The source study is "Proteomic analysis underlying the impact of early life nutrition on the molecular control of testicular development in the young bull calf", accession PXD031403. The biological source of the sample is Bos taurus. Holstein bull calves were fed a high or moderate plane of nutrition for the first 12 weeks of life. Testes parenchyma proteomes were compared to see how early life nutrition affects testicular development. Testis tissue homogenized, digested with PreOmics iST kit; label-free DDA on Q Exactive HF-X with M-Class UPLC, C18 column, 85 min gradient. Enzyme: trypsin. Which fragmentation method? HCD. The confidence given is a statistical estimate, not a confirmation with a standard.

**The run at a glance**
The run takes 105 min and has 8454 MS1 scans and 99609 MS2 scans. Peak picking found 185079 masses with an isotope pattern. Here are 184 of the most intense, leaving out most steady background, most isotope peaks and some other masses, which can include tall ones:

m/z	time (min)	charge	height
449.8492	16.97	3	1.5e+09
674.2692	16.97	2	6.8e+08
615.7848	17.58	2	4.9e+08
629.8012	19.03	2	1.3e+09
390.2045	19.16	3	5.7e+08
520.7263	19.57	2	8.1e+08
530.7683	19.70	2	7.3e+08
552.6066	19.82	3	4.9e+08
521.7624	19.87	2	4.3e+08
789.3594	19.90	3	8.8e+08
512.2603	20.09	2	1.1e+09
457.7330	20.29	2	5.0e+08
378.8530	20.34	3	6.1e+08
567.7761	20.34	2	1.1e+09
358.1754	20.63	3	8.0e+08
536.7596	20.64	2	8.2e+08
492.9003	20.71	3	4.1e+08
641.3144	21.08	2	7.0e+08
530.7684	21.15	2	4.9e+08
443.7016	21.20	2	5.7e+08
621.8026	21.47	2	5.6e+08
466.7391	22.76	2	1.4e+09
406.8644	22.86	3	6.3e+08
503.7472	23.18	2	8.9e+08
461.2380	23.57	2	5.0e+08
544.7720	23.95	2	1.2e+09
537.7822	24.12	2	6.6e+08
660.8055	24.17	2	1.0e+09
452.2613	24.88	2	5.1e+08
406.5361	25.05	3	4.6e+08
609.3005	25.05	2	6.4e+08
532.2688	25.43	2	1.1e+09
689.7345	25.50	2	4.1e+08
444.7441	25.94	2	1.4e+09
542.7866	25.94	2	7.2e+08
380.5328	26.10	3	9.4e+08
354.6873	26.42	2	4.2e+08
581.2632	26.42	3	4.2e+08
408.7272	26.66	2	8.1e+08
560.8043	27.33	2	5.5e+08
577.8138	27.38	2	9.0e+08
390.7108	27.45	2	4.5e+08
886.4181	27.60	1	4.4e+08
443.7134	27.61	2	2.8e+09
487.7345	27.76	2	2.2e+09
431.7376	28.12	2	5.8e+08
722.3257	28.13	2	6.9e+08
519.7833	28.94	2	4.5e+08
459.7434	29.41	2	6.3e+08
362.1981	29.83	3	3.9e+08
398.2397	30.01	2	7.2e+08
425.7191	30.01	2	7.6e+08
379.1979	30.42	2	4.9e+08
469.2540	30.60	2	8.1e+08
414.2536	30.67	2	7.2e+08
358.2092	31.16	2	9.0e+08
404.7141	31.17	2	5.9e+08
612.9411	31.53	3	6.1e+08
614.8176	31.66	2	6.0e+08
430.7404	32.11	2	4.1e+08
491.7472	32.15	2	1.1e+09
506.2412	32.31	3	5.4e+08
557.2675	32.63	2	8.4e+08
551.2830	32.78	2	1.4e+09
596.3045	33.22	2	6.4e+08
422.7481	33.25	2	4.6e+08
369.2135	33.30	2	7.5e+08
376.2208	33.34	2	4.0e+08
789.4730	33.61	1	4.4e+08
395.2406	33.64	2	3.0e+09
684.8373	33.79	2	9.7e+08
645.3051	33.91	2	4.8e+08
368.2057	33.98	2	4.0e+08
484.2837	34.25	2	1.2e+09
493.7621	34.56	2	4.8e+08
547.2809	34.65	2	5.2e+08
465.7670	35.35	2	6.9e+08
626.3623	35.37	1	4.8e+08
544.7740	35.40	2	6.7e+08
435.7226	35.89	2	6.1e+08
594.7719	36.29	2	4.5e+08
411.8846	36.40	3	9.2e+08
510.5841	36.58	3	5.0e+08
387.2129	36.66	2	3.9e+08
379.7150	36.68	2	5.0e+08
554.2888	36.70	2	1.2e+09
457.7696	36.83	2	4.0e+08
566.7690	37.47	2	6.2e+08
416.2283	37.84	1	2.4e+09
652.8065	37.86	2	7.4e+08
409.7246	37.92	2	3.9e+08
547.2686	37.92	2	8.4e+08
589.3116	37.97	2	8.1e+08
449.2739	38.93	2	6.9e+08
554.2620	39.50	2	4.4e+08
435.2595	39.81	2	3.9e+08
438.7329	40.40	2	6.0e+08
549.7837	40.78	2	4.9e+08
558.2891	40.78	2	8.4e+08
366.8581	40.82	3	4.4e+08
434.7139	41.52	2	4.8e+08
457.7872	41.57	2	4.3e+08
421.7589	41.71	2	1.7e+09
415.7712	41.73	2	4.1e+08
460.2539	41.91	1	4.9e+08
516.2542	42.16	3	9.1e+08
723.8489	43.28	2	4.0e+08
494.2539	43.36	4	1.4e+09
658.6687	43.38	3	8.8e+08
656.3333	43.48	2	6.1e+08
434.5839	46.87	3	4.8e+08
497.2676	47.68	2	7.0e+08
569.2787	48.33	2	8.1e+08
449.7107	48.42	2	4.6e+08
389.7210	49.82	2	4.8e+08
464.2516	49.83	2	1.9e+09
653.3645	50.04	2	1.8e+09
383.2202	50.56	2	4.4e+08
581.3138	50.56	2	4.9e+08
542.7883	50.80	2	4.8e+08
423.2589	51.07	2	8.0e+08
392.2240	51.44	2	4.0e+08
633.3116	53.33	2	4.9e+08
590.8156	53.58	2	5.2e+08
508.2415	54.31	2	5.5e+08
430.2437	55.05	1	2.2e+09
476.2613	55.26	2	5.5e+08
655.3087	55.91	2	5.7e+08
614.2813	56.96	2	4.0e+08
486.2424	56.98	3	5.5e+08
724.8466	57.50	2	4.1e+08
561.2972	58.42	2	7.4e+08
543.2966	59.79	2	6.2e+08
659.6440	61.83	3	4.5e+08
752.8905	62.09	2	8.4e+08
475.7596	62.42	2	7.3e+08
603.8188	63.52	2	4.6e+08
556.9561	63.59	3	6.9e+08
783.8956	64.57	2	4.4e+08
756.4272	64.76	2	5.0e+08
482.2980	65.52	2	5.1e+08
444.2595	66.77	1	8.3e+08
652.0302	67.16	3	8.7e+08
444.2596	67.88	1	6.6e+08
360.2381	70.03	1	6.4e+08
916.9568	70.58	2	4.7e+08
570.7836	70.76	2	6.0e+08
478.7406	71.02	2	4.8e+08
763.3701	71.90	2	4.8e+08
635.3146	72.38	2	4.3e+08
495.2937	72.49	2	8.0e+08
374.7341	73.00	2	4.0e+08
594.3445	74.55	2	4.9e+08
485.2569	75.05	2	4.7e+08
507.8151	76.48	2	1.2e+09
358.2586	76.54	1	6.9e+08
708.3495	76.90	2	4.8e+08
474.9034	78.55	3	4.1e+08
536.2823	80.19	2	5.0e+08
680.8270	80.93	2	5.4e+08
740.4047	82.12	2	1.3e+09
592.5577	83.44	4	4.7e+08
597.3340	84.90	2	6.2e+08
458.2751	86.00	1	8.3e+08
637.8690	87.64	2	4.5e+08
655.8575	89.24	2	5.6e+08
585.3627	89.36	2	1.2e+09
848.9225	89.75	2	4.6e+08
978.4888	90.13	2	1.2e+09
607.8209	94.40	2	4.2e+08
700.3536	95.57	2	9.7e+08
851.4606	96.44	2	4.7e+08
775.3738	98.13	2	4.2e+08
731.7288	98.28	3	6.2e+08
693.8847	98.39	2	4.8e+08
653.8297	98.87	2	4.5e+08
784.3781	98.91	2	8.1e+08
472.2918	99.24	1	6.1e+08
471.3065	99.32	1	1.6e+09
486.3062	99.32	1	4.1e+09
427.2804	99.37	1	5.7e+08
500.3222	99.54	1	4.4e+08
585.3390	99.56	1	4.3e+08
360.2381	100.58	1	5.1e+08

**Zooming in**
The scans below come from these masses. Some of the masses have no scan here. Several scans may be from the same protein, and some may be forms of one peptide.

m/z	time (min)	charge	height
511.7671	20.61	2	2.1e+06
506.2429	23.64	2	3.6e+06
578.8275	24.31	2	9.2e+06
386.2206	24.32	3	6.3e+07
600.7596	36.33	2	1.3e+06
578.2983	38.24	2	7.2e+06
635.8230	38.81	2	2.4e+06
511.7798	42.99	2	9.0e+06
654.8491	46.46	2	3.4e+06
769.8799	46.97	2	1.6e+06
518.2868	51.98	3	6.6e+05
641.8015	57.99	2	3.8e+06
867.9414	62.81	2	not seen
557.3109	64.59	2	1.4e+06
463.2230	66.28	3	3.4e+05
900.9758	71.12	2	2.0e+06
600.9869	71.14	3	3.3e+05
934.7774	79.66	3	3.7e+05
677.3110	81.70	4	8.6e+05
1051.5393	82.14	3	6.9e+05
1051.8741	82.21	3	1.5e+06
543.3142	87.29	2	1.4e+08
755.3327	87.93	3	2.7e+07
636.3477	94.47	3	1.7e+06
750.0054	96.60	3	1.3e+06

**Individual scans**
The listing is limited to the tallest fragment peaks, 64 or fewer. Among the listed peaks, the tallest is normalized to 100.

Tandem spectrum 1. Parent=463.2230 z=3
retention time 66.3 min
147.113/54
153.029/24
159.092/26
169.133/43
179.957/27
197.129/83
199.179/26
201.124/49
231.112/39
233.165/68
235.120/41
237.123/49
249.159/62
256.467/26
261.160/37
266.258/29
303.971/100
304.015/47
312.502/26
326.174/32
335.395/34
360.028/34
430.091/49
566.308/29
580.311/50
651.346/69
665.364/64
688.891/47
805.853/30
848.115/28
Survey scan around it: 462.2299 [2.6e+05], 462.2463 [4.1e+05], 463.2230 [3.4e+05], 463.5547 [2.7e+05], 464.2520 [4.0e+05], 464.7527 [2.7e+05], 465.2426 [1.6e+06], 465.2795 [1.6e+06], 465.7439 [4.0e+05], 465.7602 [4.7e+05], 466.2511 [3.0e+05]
Ions assigned: none made
Top hit: none found

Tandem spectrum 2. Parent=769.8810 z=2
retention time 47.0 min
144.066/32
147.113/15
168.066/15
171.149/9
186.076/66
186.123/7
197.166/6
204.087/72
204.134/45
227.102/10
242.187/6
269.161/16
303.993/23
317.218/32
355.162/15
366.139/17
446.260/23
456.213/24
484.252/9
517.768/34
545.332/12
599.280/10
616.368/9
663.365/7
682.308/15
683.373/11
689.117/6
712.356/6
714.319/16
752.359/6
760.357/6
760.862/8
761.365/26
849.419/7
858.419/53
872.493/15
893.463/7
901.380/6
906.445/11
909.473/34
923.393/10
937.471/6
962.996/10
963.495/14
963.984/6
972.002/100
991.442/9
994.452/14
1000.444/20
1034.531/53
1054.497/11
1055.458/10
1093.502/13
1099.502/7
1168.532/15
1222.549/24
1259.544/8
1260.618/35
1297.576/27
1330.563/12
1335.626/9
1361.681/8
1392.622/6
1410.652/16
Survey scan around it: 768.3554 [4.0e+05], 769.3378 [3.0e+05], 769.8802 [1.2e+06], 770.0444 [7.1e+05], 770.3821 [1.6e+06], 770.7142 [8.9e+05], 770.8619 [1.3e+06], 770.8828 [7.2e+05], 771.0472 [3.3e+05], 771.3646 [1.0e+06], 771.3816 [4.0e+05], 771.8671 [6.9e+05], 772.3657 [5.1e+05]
Ions assigned: none made
Top hit: not identified

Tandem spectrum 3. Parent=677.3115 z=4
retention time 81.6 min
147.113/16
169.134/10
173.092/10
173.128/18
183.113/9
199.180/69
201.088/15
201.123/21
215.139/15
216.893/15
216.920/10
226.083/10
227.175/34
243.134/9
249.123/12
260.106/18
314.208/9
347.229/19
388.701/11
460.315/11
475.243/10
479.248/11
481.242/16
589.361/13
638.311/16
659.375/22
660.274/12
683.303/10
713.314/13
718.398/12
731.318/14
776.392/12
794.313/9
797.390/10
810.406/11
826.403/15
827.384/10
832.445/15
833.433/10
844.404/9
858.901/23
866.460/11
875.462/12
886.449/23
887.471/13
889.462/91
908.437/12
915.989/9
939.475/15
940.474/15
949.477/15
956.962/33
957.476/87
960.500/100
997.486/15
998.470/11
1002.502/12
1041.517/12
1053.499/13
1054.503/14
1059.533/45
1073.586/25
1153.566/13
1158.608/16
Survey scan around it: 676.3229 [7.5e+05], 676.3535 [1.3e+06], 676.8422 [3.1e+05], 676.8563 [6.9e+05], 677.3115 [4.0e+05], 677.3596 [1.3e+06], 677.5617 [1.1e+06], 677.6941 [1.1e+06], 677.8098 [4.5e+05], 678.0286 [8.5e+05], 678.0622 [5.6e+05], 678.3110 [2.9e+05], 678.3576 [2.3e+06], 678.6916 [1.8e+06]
Ions assigned:
mz,ion
481.242,y4
858.901,y14 2+
908.437,y15 2+
956.962,y16 2+
638.311,y16 3+
260.106,b2
794.313,b6
Top hit: VC[Carbamidomethyl]YENQPVGEFIHC[Carbamidomethyl]LQNHPEHV
P(correct): 60%
Further peaks fit a co-eluting peptide: LISLTDENALAGNEELTVK/3 at m/z 677.36, with y1 147.113, b2 227.175, b3 314.208, y3 347.229, y4 460.315, y5 589.361, y6 718.398, y7 832.445, b8 886.449, y8 889.462, y9 960.500, y10 1073.586

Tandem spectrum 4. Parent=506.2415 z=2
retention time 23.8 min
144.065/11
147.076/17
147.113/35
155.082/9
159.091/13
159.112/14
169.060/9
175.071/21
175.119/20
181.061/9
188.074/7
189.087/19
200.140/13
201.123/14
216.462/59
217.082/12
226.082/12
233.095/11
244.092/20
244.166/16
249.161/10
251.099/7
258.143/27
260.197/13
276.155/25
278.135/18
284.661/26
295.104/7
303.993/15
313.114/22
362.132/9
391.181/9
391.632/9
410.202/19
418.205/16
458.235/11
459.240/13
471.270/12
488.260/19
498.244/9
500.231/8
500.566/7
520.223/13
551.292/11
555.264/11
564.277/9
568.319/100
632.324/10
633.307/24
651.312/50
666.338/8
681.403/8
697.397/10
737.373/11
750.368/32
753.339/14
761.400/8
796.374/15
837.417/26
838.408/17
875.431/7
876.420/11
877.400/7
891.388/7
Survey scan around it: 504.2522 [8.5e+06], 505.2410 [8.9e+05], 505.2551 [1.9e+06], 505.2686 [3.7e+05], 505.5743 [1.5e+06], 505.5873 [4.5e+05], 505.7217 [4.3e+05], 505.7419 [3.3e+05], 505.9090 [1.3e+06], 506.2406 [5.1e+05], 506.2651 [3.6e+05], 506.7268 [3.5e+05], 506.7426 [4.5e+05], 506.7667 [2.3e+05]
Ions assigned:
mz,ion
147.113,y1
564.277,y5
651.312,y6
750.368,y7
837.417,y8
175.071,b2
459.240,y4-H2O
633.307,y6-H2O
410.202,y8-H2O 2+
244.092,b3-H2O
147.076,a2
159.091,immonium W
Top hit: SSSVSSGSWK
P(correct): 90%

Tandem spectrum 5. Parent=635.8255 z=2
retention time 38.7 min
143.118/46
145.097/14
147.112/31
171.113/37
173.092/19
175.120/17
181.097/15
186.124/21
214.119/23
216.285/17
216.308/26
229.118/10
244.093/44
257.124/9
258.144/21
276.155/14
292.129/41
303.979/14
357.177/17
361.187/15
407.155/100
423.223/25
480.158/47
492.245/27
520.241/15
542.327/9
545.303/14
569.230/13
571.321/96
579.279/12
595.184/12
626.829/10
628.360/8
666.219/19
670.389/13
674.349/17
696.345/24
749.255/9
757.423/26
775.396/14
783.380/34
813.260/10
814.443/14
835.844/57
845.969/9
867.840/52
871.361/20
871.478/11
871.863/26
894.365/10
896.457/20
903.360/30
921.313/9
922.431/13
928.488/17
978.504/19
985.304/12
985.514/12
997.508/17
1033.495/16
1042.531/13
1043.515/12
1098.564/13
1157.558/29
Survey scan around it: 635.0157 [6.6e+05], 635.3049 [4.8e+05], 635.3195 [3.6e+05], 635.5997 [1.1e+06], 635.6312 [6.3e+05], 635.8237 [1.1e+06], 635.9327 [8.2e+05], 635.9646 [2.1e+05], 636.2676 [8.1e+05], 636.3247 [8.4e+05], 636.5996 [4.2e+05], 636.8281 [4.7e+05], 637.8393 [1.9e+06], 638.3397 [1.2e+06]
Ions assigned:
mz,ion
147.112,y1
696.345,y5
783.380,y6
896.457,y7
997.508,y8
1098.564,y9
173.092,b2
357.177,b4-H2O
145.097,a2
Top hit: TATTLSPEHWK
P(correct): 90%

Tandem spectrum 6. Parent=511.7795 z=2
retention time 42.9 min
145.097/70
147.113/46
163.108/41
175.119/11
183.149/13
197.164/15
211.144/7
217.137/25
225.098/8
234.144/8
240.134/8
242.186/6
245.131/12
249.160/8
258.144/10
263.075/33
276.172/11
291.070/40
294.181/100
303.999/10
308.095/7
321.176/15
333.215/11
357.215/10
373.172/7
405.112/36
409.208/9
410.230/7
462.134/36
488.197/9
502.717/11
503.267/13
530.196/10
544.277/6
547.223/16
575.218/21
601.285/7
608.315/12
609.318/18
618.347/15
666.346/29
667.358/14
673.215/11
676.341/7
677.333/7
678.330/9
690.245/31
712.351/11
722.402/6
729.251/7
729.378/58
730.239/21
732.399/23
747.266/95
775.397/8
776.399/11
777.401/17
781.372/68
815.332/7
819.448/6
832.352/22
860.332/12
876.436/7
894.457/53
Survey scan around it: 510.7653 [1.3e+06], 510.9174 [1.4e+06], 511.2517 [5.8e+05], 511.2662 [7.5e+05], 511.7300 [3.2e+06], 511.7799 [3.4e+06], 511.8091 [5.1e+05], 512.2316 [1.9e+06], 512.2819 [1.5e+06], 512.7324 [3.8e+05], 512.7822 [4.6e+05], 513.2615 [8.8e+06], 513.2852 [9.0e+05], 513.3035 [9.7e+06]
Ions assigned:
mz,ion
147.113,y1
294.181,y2
409.208,y3
666.346,y5
357.215,b3
729.378,b6
276.172,y2-H2O
712.351,b6-NH3
503.267,parent-NH3 2+
373.172,internal EKD
Top hit: DIKEKDFK
P(correct): 95%

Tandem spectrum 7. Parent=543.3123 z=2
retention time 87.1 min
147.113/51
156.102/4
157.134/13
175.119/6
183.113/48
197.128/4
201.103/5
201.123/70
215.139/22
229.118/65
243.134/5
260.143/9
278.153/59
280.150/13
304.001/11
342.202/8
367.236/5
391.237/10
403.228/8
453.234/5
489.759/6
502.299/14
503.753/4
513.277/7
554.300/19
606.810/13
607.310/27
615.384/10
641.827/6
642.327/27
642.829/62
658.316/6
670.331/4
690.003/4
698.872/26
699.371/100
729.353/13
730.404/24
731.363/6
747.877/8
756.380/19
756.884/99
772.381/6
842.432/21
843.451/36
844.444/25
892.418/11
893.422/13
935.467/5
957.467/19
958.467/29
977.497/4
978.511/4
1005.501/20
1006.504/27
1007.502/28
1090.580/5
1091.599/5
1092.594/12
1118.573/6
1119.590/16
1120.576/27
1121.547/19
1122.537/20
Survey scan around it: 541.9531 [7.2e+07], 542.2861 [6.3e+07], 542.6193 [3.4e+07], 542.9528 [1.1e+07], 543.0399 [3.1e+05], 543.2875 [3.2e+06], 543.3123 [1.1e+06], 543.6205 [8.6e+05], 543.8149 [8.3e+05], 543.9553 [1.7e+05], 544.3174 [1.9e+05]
Ions assigned: none made
Top hit: not identified

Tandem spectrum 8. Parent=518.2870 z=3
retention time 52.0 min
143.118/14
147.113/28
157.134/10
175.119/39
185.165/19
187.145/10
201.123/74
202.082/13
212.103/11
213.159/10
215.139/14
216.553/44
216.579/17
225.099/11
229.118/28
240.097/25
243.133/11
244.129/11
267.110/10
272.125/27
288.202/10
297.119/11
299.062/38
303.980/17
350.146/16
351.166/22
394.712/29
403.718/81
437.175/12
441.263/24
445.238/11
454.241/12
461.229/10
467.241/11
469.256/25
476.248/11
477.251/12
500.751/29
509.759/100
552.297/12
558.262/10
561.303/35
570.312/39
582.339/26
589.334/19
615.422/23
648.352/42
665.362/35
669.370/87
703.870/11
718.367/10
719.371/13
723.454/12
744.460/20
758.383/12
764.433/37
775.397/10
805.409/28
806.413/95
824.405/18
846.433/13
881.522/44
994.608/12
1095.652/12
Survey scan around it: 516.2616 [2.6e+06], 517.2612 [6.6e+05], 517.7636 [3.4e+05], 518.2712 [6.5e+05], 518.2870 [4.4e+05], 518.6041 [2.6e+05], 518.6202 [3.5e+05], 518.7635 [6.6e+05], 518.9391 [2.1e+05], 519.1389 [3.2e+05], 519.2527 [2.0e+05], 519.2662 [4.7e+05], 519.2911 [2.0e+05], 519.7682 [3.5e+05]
Ions assigned:
mz,ion
147.113,y1
723.454,y6
881.522,y8
441.263,y8 2+
994.608,y9
1095.652,y10
202.082,b2
703.870,b14 2+
Top hit: NSAGQTLSAVQLHVK
P(correct): 90%

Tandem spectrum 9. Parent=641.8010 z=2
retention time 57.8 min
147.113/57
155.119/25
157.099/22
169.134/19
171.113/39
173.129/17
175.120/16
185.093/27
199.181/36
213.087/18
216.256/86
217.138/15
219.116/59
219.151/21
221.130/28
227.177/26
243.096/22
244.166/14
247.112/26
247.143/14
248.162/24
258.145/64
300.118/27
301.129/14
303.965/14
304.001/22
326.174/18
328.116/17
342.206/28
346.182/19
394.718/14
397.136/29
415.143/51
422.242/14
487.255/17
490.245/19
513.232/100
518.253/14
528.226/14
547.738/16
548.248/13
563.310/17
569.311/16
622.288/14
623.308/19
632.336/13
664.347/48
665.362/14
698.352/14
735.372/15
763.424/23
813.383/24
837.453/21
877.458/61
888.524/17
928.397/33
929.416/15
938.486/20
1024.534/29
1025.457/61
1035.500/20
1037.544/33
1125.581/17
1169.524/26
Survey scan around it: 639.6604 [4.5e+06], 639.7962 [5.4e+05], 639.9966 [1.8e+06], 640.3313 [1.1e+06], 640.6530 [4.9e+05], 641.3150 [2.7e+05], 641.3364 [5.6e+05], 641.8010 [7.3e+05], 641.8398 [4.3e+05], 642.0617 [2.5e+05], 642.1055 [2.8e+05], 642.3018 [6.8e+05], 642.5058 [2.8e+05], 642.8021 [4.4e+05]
Ions assigned:
mz,ion
147.113,y1
422.242,y3
569.311,y4
698.352,y5
813.383,y6
928.397,y7
1025.457,y8
513.232,y8 2+
1169.524,y10
171.113,b2
258.145,b3
547.738,y9-H2O 2+
300.118,internal SPD
328.116,internal PDD
415.143,internal SPDD
Top hit: LGSPDDEFFQK
P(correct): 99%

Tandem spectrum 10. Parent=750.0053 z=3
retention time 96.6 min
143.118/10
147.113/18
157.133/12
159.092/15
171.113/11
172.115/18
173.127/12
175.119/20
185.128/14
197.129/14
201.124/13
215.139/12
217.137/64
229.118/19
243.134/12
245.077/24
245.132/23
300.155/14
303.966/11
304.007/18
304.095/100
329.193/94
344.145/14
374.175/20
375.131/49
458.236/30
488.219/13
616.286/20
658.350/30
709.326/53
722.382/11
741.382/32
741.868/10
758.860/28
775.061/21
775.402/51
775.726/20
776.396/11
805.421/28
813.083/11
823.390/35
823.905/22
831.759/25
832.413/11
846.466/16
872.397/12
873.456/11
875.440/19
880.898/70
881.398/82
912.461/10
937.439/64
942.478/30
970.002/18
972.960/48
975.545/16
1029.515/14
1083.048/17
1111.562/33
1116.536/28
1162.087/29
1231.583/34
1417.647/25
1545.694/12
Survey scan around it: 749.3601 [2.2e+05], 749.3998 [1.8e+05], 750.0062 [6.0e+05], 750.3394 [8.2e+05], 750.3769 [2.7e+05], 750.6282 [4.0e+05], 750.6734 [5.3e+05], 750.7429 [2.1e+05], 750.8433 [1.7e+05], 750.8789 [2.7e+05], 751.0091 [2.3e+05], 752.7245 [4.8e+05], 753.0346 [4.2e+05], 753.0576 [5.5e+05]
Ions assigned:
mz,ion
175.119,y1
329.193,y3
458.236,y4
658.350,y6
805.421,y7
942.478,y8
1029.515,y9
1116.536,y10
1231.583,y11
616.286,y11 2+
1417.647,y12
709.326,y12 2+
758.860,y13 2+
823.390,y14 2+
880.898,y15 2+
937.439,y16 2+
972.960,y17 2+
304.095,b3
375.131,b4
488.219,b5
872.397,y15-NH3 2+
157.133,internal AL-CO
173.127,internal SL-CO
185.128,internal AL
201.124,internal SL
215.139,internal LE-CO
229.118,internal LD
243.134,internal LE
245.077,internal DE
300.155,internal ALD
344.145,internal DEV
159.092,immonium W
881.398,y15 2+ isotope
Top hit: DGMALDEVWDSSHFSLEPGR
P(correct): 99%

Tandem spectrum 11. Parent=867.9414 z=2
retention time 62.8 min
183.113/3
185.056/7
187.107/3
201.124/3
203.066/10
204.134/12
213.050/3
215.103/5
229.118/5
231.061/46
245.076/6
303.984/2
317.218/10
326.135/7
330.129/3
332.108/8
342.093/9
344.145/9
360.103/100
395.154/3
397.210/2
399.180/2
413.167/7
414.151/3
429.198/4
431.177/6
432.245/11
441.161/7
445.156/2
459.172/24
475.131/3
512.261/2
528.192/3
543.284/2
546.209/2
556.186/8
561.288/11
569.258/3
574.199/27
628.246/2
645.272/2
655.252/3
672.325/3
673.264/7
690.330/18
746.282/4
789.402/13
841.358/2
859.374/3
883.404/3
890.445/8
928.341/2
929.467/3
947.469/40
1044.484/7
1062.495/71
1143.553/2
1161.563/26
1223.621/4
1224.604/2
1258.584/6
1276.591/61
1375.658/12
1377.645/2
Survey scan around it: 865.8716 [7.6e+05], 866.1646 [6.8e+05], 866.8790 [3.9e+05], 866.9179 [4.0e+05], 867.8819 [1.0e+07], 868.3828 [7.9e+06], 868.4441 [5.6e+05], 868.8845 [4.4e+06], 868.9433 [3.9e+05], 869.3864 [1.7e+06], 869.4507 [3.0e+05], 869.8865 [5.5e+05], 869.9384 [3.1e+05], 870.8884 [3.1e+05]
Ions assigned:
mz,ion
883.404,y8
1223.621,y12
399.180,b4
512.261,b5
Top hit: GFGHIGIAVPDVHGAC[Carbamidomethyl]K
P(correct): 50%

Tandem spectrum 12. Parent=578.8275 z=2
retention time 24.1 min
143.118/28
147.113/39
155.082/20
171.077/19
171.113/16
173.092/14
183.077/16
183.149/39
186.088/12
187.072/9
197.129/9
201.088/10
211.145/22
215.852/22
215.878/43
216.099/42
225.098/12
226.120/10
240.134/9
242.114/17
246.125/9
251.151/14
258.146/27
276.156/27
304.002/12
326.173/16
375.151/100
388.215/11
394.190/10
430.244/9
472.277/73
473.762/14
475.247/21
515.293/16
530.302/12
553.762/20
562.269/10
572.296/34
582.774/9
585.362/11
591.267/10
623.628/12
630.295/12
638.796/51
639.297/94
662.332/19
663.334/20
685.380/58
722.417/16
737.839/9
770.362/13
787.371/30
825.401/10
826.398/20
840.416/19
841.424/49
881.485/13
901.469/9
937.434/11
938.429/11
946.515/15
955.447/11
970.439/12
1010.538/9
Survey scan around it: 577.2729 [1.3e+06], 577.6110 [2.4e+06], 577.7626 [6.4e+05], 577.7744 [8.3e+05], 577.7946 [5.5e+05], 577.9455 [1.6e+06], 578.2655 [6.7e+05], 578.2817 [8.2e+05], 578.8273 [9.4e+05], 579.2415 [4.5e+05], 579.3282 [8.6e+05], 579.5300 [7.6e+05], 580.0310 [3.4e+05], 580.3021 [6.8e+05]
Ions assigned:
mz,ion
147.113,y1
276.156,y2
472.277,y4
585.362,y5
722.417,y6
430.244,y7 2+
946.515,y8
473.762,y8 2+
530.302,y9 2+
211.145,b2
572.296,b5
685.380,b6
1010.538,b9
258.146,y2-H2O
183.149,a2
326.173,internal PVE
Top hit: PLSHHIPVEK
P(correct): 99%

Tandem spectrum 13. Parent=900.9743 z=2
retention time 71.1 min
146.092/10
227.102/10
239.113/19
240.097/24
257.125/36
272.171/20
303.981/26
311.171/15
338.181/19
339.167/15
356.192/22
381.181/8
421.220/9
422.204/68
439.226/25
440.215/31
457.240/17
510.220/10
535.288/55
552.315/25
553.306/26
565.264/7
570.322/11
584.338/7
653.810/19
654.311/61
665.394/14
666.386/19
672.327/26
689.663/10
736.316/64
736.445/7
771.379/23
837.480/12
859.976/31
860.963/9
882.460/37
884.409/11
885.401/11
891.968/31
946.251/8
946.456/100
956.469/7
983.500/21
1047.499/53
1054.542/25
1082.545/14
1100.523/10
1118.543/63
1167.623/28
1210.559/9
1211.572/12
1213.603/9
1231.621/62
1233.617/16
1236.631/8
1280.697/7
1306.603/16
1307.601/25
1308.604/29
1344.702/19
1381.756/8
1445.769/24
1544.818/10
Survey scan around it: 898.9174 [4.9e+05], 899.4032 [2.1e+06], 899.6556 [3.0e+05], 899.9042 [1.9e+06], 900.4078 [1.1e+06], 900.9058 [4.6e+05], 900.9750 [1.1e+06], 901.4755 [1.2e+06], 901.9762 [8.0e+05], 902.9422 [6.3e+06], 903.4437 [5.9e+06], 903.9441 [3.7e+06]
Ions assigned:
mz,ion
381.181,y3
510.220,y4
736.316,y6
946.456,y8
1047.499,y9
1118.543,y10
1231.621,y11
1344.702,y12
1445.769,y13
1544.818,y14
257.125,b2
356.192,b3
457.240,b4
570.322,b5
882.460,y8-CH4SO
983.500,y9-CH4SO
1054.542,y10-CH4SO
1100.523,y10-H2O
1167.623,y11-CH4SO
1213.603,y11-H2O
1381.756,y13-CH4SO
239.113,b2-H2O
240.097,b2-NH3
338.181,b3-H2O
339.167,b3-NH3
439.226,b4-H2O
440.215,b4-NH3
552.315,b5-H2O
665.394,b6-H2O
666.386,b6-NH3
837.480,b8-H2O
891.968,parent-H2O 2+
227.102,internal PE
Top hit: QQVTILATPLPEESM[Oxidation]K
P(correct): 99%

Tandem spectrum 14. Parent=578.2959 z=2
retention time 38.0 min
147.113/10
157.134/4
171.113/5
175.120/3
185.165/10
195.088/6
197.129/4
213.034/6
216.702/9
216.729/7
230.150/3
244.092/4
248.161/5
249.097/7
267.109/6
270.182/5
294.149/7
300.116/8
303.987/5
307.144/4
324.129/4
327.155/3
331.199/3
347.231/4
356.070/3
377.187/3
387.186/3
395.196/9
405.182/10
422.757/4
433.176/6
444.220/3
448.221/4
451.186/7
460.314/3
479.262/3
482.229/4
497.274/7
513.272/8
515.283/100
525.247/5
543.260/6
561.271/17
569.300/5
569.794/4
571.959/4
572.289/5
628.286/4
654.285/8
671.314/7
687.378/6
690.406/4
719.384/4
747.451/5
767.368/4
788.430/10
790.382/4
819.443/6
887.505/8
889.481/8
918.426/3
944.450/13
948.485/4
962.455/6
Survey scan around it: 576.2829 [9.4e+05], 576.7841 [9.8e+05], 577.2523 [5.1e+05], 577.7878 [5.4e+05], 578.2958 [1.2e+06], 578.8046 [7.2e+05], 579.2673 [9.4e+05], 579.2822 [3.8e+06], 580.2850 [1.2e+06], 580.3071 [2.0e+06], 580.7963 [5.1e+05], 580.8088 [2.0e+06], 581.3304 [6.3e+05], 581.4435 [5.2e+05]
Ions assigned:
mz,ion
147.113,y1
307.144,y2
719.384,y6
889.481,y8
267.109,b2
324.129,b3
249.097,b2-H2O
Top hit: EHGIAVLEC[Carbamidomethyl]K
P(correct): 90%
Further peaks fit a co-eluting peptide: QERQELEETEIVTK/3 at m/z 577.96, with y2 248.161, y3 347.231, y4 460.314, b5 671.314, y6 690.406, y7 819.443, y8 948.485

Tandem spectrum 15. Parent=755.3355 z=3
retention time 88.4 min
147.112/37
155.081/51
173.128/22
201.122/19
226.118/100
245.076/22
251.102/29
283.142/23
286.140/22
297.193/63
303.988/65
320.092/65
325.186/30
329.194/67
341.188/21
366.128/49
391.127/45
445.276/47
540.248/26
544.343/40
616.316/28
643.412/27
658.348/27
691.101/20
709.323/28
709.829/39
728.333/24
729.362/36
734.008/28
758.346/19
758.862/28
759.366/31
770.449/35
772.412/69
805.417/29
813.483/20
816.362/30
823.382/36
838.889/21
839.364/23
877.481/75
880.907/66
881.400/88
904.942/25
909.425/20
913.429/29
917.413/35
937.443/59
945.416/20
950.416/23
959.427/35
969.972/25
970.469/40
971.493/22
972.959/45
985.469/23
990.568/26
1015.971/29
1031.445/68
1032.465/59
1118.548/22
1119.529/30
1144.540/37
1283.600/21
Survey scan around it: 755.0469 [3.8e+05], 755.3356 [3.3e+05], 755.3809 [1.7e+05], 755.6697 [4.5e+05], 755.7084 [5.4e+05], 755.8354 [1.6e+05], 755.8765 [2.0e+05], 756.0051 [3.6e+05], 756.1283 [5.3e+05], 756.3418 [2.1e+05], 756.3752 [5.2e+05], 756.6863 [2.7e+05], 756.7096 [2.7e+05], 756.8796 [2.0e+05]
Against scan 10, the neutral mass is about 15.99 Da heavier. The peaks in common include scan 10's y6, y7, y12 2+, y13 2+, y14 2+, y15 2+, y16 2+ and y17 2+. Moved by the same mass: that scan's b3 to 320.092, b4 to 391.127.
Ions assigned:
mz,ion
329.194,y3
658.348,y6
805.417,y7
709.323,y12 2+
758.862,y13 2+
823.382,y14 2+
880.907,y15 2+
937.443,y16 2+
972.959,y17 2+
320.092,b3
391.127,b4
709.829,y12 2+ isotope
759.366,y13 2+ isotope
Top hit: DGM[Oxidation]ALDEVWDSSHFSLEPGR
P(correct): 90%
Further peaks fit a co-eluting peptide: GPAVGIDLGTTYSC[Carbamidomethyl]VGVFQHGK/3 at m/z 755.04, with y1 147.112, b2 155.081, b3 226.118, b4 325.186, y5 616.316, y7 772.412, y10 1118.548

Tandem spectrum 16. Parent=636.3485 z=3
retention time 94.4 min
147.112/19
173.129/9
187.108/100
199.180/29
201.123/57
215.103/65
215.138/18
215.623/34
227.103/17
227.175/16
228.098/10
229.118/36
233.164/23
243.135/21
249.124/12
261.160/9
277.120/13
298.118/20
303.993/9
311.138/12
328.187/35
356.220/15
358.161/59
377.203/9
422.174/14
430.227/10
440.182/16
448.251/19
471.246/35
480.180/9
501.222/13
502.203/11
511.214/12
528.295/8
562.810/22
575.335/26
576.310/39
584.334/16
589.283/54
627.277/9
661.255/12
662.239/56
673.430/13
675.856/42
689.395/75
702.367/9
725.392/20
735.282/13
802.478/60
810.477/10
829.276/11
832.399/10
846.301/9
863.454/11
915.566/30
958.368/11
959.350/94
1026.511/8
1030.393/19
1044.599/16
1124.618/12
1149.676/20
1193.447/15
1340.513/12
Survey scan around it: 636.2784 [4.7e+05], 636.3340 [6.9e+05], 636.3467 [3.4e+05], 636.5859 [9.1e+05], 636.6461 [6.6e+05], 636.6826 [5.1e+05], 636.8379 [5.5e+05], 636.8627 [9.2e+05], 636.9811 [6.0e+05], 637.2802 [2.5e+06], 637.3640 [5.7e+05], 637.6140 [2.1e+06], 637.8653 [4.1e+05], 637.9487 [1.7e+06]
Ions assigned:
mz,ion
147.112,y1
430.227,y4
1124.618,y10
562.810,y10 2+
675.856,y12 2+
725.392,y13 2+
228.098,b3-H2O
Top hit: GTSIVVPEPLHFSLPGEK
P(correct): 90%
Further peaks fit a co-eluting peptide: DLELLIQTATR/2 at m/z 636.86, with b2 229.118, b3 358.161, y4 448.251, b4 471.246, y5 576.310, y6 689.395, y7 802.478, y8 915.566, y9 1044.599

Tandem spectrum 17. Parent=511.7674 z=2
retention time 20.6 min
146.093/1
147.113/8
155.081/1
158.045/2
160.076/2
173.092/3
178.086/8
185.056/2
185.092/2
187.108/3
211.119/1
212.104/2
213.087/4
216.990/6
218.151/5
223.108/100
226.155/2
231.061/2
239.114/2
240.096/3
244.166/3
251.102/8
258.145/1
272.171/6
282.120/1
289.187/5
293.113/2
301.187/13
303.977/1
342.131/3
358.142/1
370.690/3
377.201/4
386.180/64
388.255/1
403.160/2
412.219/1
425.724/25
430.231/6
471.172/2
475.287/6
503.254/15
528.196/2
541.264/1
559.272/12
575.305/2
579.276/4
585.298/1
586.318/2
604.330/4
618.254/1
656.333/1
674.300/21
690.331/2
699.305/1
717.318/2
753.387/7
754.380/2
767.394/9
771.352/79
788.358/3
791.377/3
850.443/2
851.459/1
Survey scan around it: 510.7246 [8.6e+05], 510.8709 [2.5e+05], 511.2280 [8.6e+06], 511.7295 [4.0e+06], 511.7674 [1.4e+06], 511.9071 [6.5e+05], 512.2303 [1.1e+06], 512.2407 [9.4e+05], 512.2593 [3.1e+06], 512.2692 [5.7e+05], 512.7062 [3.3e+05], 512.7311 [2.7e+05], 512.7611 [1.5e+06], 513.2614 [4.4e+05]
Ions assigned:
mz,ion
272.171,y2
585.298,y5
656.333,y6
753.387,y7
377.201,y7 2+
850.443,y8
425.724,y8 2+
173.092,b2
155.081,b2-H2O
503.254,parent-NH3 2+
Top hit: TAPPASPEPR
P(correct): 90%
Further peaks fit a co-eluting peptide: SYPDEEGPK/2 at m/z 511.23, with y1 147.113, y2 244.166, b2 251.102, y3 301.187, y4 430.231, y5 559.272, y6 674.300, y7 771.352

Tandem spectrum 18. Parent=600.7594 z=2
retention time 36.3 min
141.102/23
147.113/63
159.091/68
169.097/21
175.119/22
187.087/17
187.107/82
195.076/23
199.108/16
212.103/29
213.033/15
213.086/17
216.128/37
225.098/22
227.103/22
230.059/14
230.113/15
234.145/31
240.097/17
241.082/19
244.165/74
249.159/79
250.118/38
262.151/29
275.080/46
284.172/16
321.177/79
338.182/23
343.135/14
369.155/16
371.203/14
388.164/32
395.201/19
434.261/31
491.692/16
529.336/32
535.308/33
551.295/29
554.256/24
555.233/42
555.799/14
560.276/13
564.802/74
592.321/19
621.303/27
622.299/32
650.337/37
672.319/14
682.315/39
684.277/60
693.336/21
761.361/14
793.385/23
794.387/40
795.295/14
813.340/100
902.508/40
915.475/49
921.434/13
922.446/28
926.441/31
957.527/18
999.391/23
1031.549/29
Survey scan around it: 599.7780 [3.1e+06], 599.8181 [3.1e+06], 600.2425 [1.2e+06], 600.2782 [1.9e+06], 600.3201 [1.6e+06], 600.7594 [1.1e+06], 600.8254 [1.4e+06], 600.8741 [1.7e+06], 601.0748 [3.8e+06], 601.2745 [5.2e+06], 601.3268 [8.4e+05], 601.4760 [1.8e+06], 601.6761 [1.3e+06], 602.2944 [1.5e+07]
Ions assigned:
mz,ion
175.119,y1
338.182,y2
554.256,y4
682.315,y5
926.441,y7
275.080,b2
388.164,b3
Top hit: C[Carbamidomethyl]NLMQSEYR
P(correct): 99%

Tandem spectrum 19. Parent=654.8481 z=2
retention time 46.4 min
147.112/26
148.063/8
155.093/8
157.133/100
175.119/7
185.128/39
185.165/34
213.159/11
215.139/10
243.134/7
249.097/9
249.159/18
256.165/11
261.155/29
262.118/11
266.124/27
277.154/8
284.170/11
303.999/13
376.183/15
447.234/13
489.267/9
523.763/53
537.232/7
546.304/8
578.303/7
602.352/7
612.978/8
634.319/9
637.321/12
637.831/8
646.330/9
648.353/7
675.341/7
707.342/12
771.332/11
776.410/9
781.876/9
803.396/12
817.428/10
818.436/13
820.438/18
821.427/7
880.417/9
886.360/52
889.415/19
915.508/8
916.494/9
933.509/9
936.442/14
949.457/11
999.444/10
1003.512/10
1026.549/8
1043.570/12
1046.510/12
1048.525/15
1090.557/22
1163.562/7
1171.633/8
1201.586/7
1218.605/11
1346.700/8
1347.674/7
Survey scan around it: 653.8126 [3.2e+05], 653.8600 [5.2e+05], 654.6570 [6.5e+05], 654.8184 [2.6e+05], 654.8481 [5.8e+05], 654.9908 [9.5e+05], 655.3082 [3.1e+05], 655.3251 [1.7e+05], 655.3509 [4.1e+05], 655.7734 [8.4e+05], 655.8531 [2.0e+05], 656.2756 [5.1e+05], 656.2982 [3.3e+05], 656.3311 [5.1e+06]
Ions assigned:
mz,ion
147.112,y1
261.155,y2
376.183,y3
489.267,y4
602.352,y5
915.508,y8
1043.570,y9
1171.633,y10
266.124,b2
578.303,b5
707.342,b6
820.438,b7
933.509,b8
1048.525,b9
1026.549,y9-NH3
249.097,b2-NH3
803.396,b7-NH3
916.494,b8-NH3
646.330,parent-NH3 2+
Top hit: HQQALEILDNK
P(correct): 99%
Further peaks fit a co-eluting peptide: AIGSASEGAQSSLQEVYHK/3 at m/z 654.66, with b2 185.128, y2 284.170, y3 447.234, y4 546.304, y5 675.341, y8 1003.512, y9 1090.557, y10 1218.605

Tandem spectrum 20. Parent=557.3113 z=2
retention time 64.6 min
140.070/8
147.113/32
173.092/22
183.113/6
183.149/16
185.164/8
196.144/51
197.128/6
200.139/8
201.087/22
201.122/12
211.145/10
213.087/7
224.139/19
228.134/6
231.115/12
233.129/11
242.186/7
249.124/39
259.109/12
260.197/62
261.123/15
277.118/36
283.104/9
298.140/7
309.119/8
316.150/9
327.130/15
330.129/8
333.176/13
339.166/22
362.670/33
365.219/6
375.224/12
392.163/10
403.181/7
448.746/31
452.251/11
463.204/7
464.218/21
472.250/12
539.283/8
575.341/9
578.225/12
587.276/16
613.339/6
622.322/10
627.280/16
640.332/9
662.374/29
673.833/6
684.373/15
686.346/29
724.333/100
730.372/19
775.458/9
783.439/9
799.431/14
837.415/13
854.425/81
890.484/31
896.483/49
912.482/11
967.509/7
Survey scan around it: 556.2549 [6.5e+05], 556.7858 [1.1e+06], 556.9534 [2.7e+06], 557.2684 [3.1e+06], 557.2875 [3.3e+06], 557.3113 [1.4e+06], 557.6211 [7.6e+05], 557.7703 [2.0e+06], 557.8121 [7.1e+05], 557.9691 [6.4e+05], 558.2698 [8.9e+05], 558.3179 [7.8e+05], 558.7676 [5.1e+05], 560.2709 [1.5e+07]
Ions assigned: none made
Top hit: unidentified

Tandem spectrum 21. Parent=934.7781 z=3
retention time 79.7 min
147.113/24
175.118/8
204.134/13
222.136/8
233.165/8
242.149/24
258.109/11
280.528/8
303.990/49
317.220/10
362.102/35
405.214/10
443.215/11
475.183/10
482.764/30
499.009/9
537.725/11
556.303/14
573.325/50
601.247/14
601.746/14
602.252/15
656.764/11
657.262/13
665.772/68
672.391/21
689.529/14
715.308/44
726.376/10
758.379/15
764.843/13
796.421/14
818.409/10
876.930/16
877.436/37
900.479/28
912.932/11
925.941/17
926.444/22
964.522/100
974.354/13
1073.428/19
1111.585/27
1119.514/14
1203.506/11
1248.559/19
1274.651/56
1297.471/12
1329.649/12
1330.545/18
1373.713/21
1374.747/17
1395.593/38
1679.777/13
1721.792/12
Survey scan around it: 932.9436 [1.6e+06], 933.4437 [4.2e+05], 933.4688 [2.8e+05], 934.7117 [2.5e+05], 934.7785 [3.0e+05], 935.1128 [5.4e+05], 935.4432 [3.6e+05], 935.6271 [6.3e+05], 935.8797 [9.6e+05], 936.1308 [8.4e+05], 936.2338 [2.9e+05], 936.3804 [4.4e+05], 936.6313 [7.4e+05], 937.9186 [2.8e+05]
Ions assigned:
mz,ion
147.113,y1
796.421,y7
964.522,y9
482.764,y9 2+
1111.585,y10
556.303,y10 2+
1274.651,y11
1373.713,y12
974.354,b8
1073.428,b9
601.247,b10 2+
1330.545,b11
665.772,b11 2+
715.308,b12 2+
764.843,b13 2+
656.764,b11-H2O 2+
657.262,b11-NH3 2+
242.149,internal AAV
258.109,internal QE
601.746,b10 2+ isotope
602.252,b10 2+ 2nd isotope
Top hit: NSDRPC[Carbamidomethyl]DEVQEVVYFPAAVHDNLK
P(correct): 90%

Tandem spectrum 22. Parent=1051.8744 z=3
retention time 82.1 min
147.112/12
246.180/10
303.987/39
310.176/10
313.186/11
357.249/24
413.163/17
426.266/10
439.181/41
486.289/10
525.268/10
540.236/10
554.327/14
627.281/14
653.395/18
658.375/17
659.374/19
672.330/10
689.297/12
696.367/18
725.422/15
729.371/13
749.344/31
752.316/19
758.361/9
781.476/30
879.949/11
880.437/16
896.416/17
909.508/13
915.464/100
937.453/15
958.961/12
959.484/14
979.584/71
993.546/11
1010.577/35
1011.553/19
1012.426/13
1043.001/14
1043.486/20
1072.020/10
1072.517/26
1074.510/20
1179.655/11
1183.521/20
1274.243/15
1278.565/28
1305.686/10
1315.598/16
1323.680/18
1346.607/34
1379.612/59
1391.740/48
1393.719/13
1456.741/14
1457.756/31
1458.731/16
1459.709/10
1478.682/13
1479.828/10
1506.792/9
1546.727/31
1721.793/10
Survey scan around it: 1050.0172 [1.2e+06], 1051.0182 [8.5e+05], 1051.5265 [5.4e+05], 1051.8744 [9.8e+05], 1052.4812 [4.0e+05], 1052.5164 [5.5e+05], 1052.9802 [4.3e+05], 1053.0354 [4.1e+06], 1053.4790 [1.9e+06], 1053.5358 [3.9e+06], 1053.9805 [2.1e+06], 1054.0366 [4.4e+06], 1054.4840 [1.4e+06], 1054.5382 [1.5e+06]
Ions assigned:
mz,ion
147.112,y1
357.249,y3
486.289,y4
781.476,y7
979.584,y9
1179.655,y11
1391.740,y13
696.367,y13 2+
915.464,y17 2+
958.961,y18 2+
1072.020,y20 2+
313.186,b4
426.266,b5
554.327,b6
653.395,b7
909.508,b9
1010.577,b10
1323.680,b13
993.546,b10-NH3
1305.686,b13-H2O
413.163,internal PDEA
439.181,internal PPED
1072.517,y20 2+ isotope
Top hit: AGALLQVQQTPESPPEDPDEAPTPVVEPLK selected as M+1
P(correct): 99%

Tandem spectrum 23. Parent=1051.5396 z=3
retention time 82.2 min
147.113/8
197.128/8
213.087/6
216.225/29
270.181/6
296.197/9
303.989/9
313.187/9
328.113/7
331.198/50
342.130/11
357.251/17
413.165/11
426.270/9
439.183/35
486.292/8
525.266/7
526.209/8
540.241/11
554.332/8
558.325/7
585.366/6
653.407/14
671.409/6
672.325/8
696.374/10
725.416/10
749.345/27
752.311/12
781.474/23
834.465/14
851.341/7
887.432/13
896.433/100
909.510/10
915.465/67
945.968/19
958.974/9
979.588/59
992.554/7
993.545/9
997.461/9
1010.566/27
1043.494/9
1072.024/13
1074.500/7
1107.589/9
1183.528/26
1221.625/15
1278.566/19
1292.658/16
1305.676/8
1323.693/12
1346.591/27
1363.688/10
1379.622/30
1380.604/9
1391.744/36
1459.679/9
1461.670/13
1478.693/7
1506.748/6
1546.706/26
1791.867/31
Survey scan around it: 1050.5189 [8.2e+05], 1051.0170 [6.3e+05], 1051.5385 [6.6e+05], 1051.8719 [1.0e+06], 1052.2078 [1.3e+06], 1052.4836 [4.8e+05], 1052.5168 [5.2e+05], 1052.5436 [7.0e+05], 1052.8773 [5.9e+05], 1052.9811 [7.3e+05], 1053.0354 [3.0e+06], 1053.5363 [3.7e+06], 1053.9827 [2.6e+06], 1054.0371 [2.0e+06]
Ions assigned:
mz,ion
147.113,y1
357.251,y3
486.292,y4
585.366,y5
781.474,y7
979.588,y9
1391.744,y13
696.374,y13 2+
1506.748,y14
915.465,y17 2+
958.974,y18 2+
1072.024,y20 2+
313.187,b4
426.270,b5
554.332,b6
653.407,b7
909.510,b9
1010.566,b10
1323.693,b13
992.554,b10-H2O
993.545,b10-NH3
1305.676,b13-H2O
296.197,internal PVV
328.113,internal DPD
342.130,internal PED
413.165,internal PDEA
439.183,internal PPED
Top hit: AGALLQVQQTPESPPEDPDEAPTPVVEPLK
P(correct): 99%
Further peaks fit a co-eluting peptide: GDGTGGISIYGETFPDENFK/2 at m/z 1052.48, with y6 749.345, y8 997.461, y10 1183.528, y11 1346.591, y12 1459.679, y13 1546.706

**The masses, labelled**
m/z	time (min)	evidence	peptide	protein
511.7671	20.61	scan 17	TAPPASPEPR	CHAMP1
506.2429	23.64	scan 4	SSSVSSGSWK	CHAMP1
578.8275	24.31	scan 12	PLSHHIPVEK	MANF
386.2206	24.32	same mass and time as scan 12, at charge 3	PLSHHIPVEK	MANF
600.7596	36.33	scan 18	C[Carbamidomethyl]NLMQSEYR	STX4
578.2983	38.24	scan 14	EHGIAVLEC[Carbamidomethyl]K	OBSL1
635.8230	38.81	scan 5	TATTLSPEHWK	CHAMP1
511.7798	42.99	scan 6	DIKEKDFK	CHD1
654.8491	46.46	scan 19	HQQALEILDNK	SCRN3
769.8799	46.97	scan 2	no label	-
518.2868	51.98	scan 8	NSAGQTLSAVQLHVK	OBSL1
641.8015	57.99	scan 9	LGSPDDEFFQK	STX4
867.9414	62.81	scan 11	GFGHIGIAVPDVHGAC[Carbamidomethyl]K (uncertain)	Lactoylglutathione lyase (A0A3Q1LS06), if the peptide is right
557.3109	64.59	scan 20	no label	-
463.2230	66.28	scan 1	no label	-
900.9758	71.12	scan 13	QQVTILATPLPEESM[Oxidation]K	STX4
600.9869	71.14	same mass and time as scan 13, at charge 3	QQVTILATPLPEESM[Oxidation]K	STX4
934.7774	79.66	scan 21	NSDRPC[Carbamidomethyl]DEVQEVVYFPAAVHDNLK	SCRN3
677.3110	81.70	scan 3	VC[Carbamidomethyl]YENQPVGEFIHC[Carbamidomethyl]LQNHPEHV (uncertain)	GPD1, if the peptide is right
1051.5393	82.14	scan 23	AGALLQVQQTPESPPEDPDEAPTPVVEPLK	OBSL1
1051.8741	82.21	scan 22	AGALLQVQQTPESPPEDPDEAPTPVVEPLK selected as M+1	OBSL1
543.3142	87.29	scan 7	no label	-
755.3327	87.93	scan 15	DGM[Oxidation]ALDEVWDSSHFSLEPGR	OBSL1
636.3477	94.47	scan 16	GTSIVVPEPLHFSLPGEK	UFSP2
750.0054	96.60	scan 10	DGMALDEVWDSSHFSLEPGR	OBSL1

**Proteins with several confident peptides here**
- Scans 4, 5 and 17: 3 peptides of Chromosome alignment-maintaining phosphoprotein 1 (CHAMP1, A0AAA9T9D3). These scans cover residues 460-469, 488-498 and 625-634 of its 900 residues.
- Scans 8, 10, 14, 15, 22 and 23: 4 peptides of Obscurin-like protein 1 (OBSL1, E1BNH9). These scans cover residues 164-183, 220-249, 323-337 and 354-363 of its 1901 residues.
- Scans 9, 13 and 18: 3 peptides of Syntaxin-4 (STX4, Q3SWZ3). These scans cover residues 34-44, 65-80 and 141-149 of its 297 residues.
- Scans 19 and 21: 2 peptides of Secernin-3 (SCRN3, Q17QS0). These scans cover residues 26-49 and 355-365 of its 422 residues.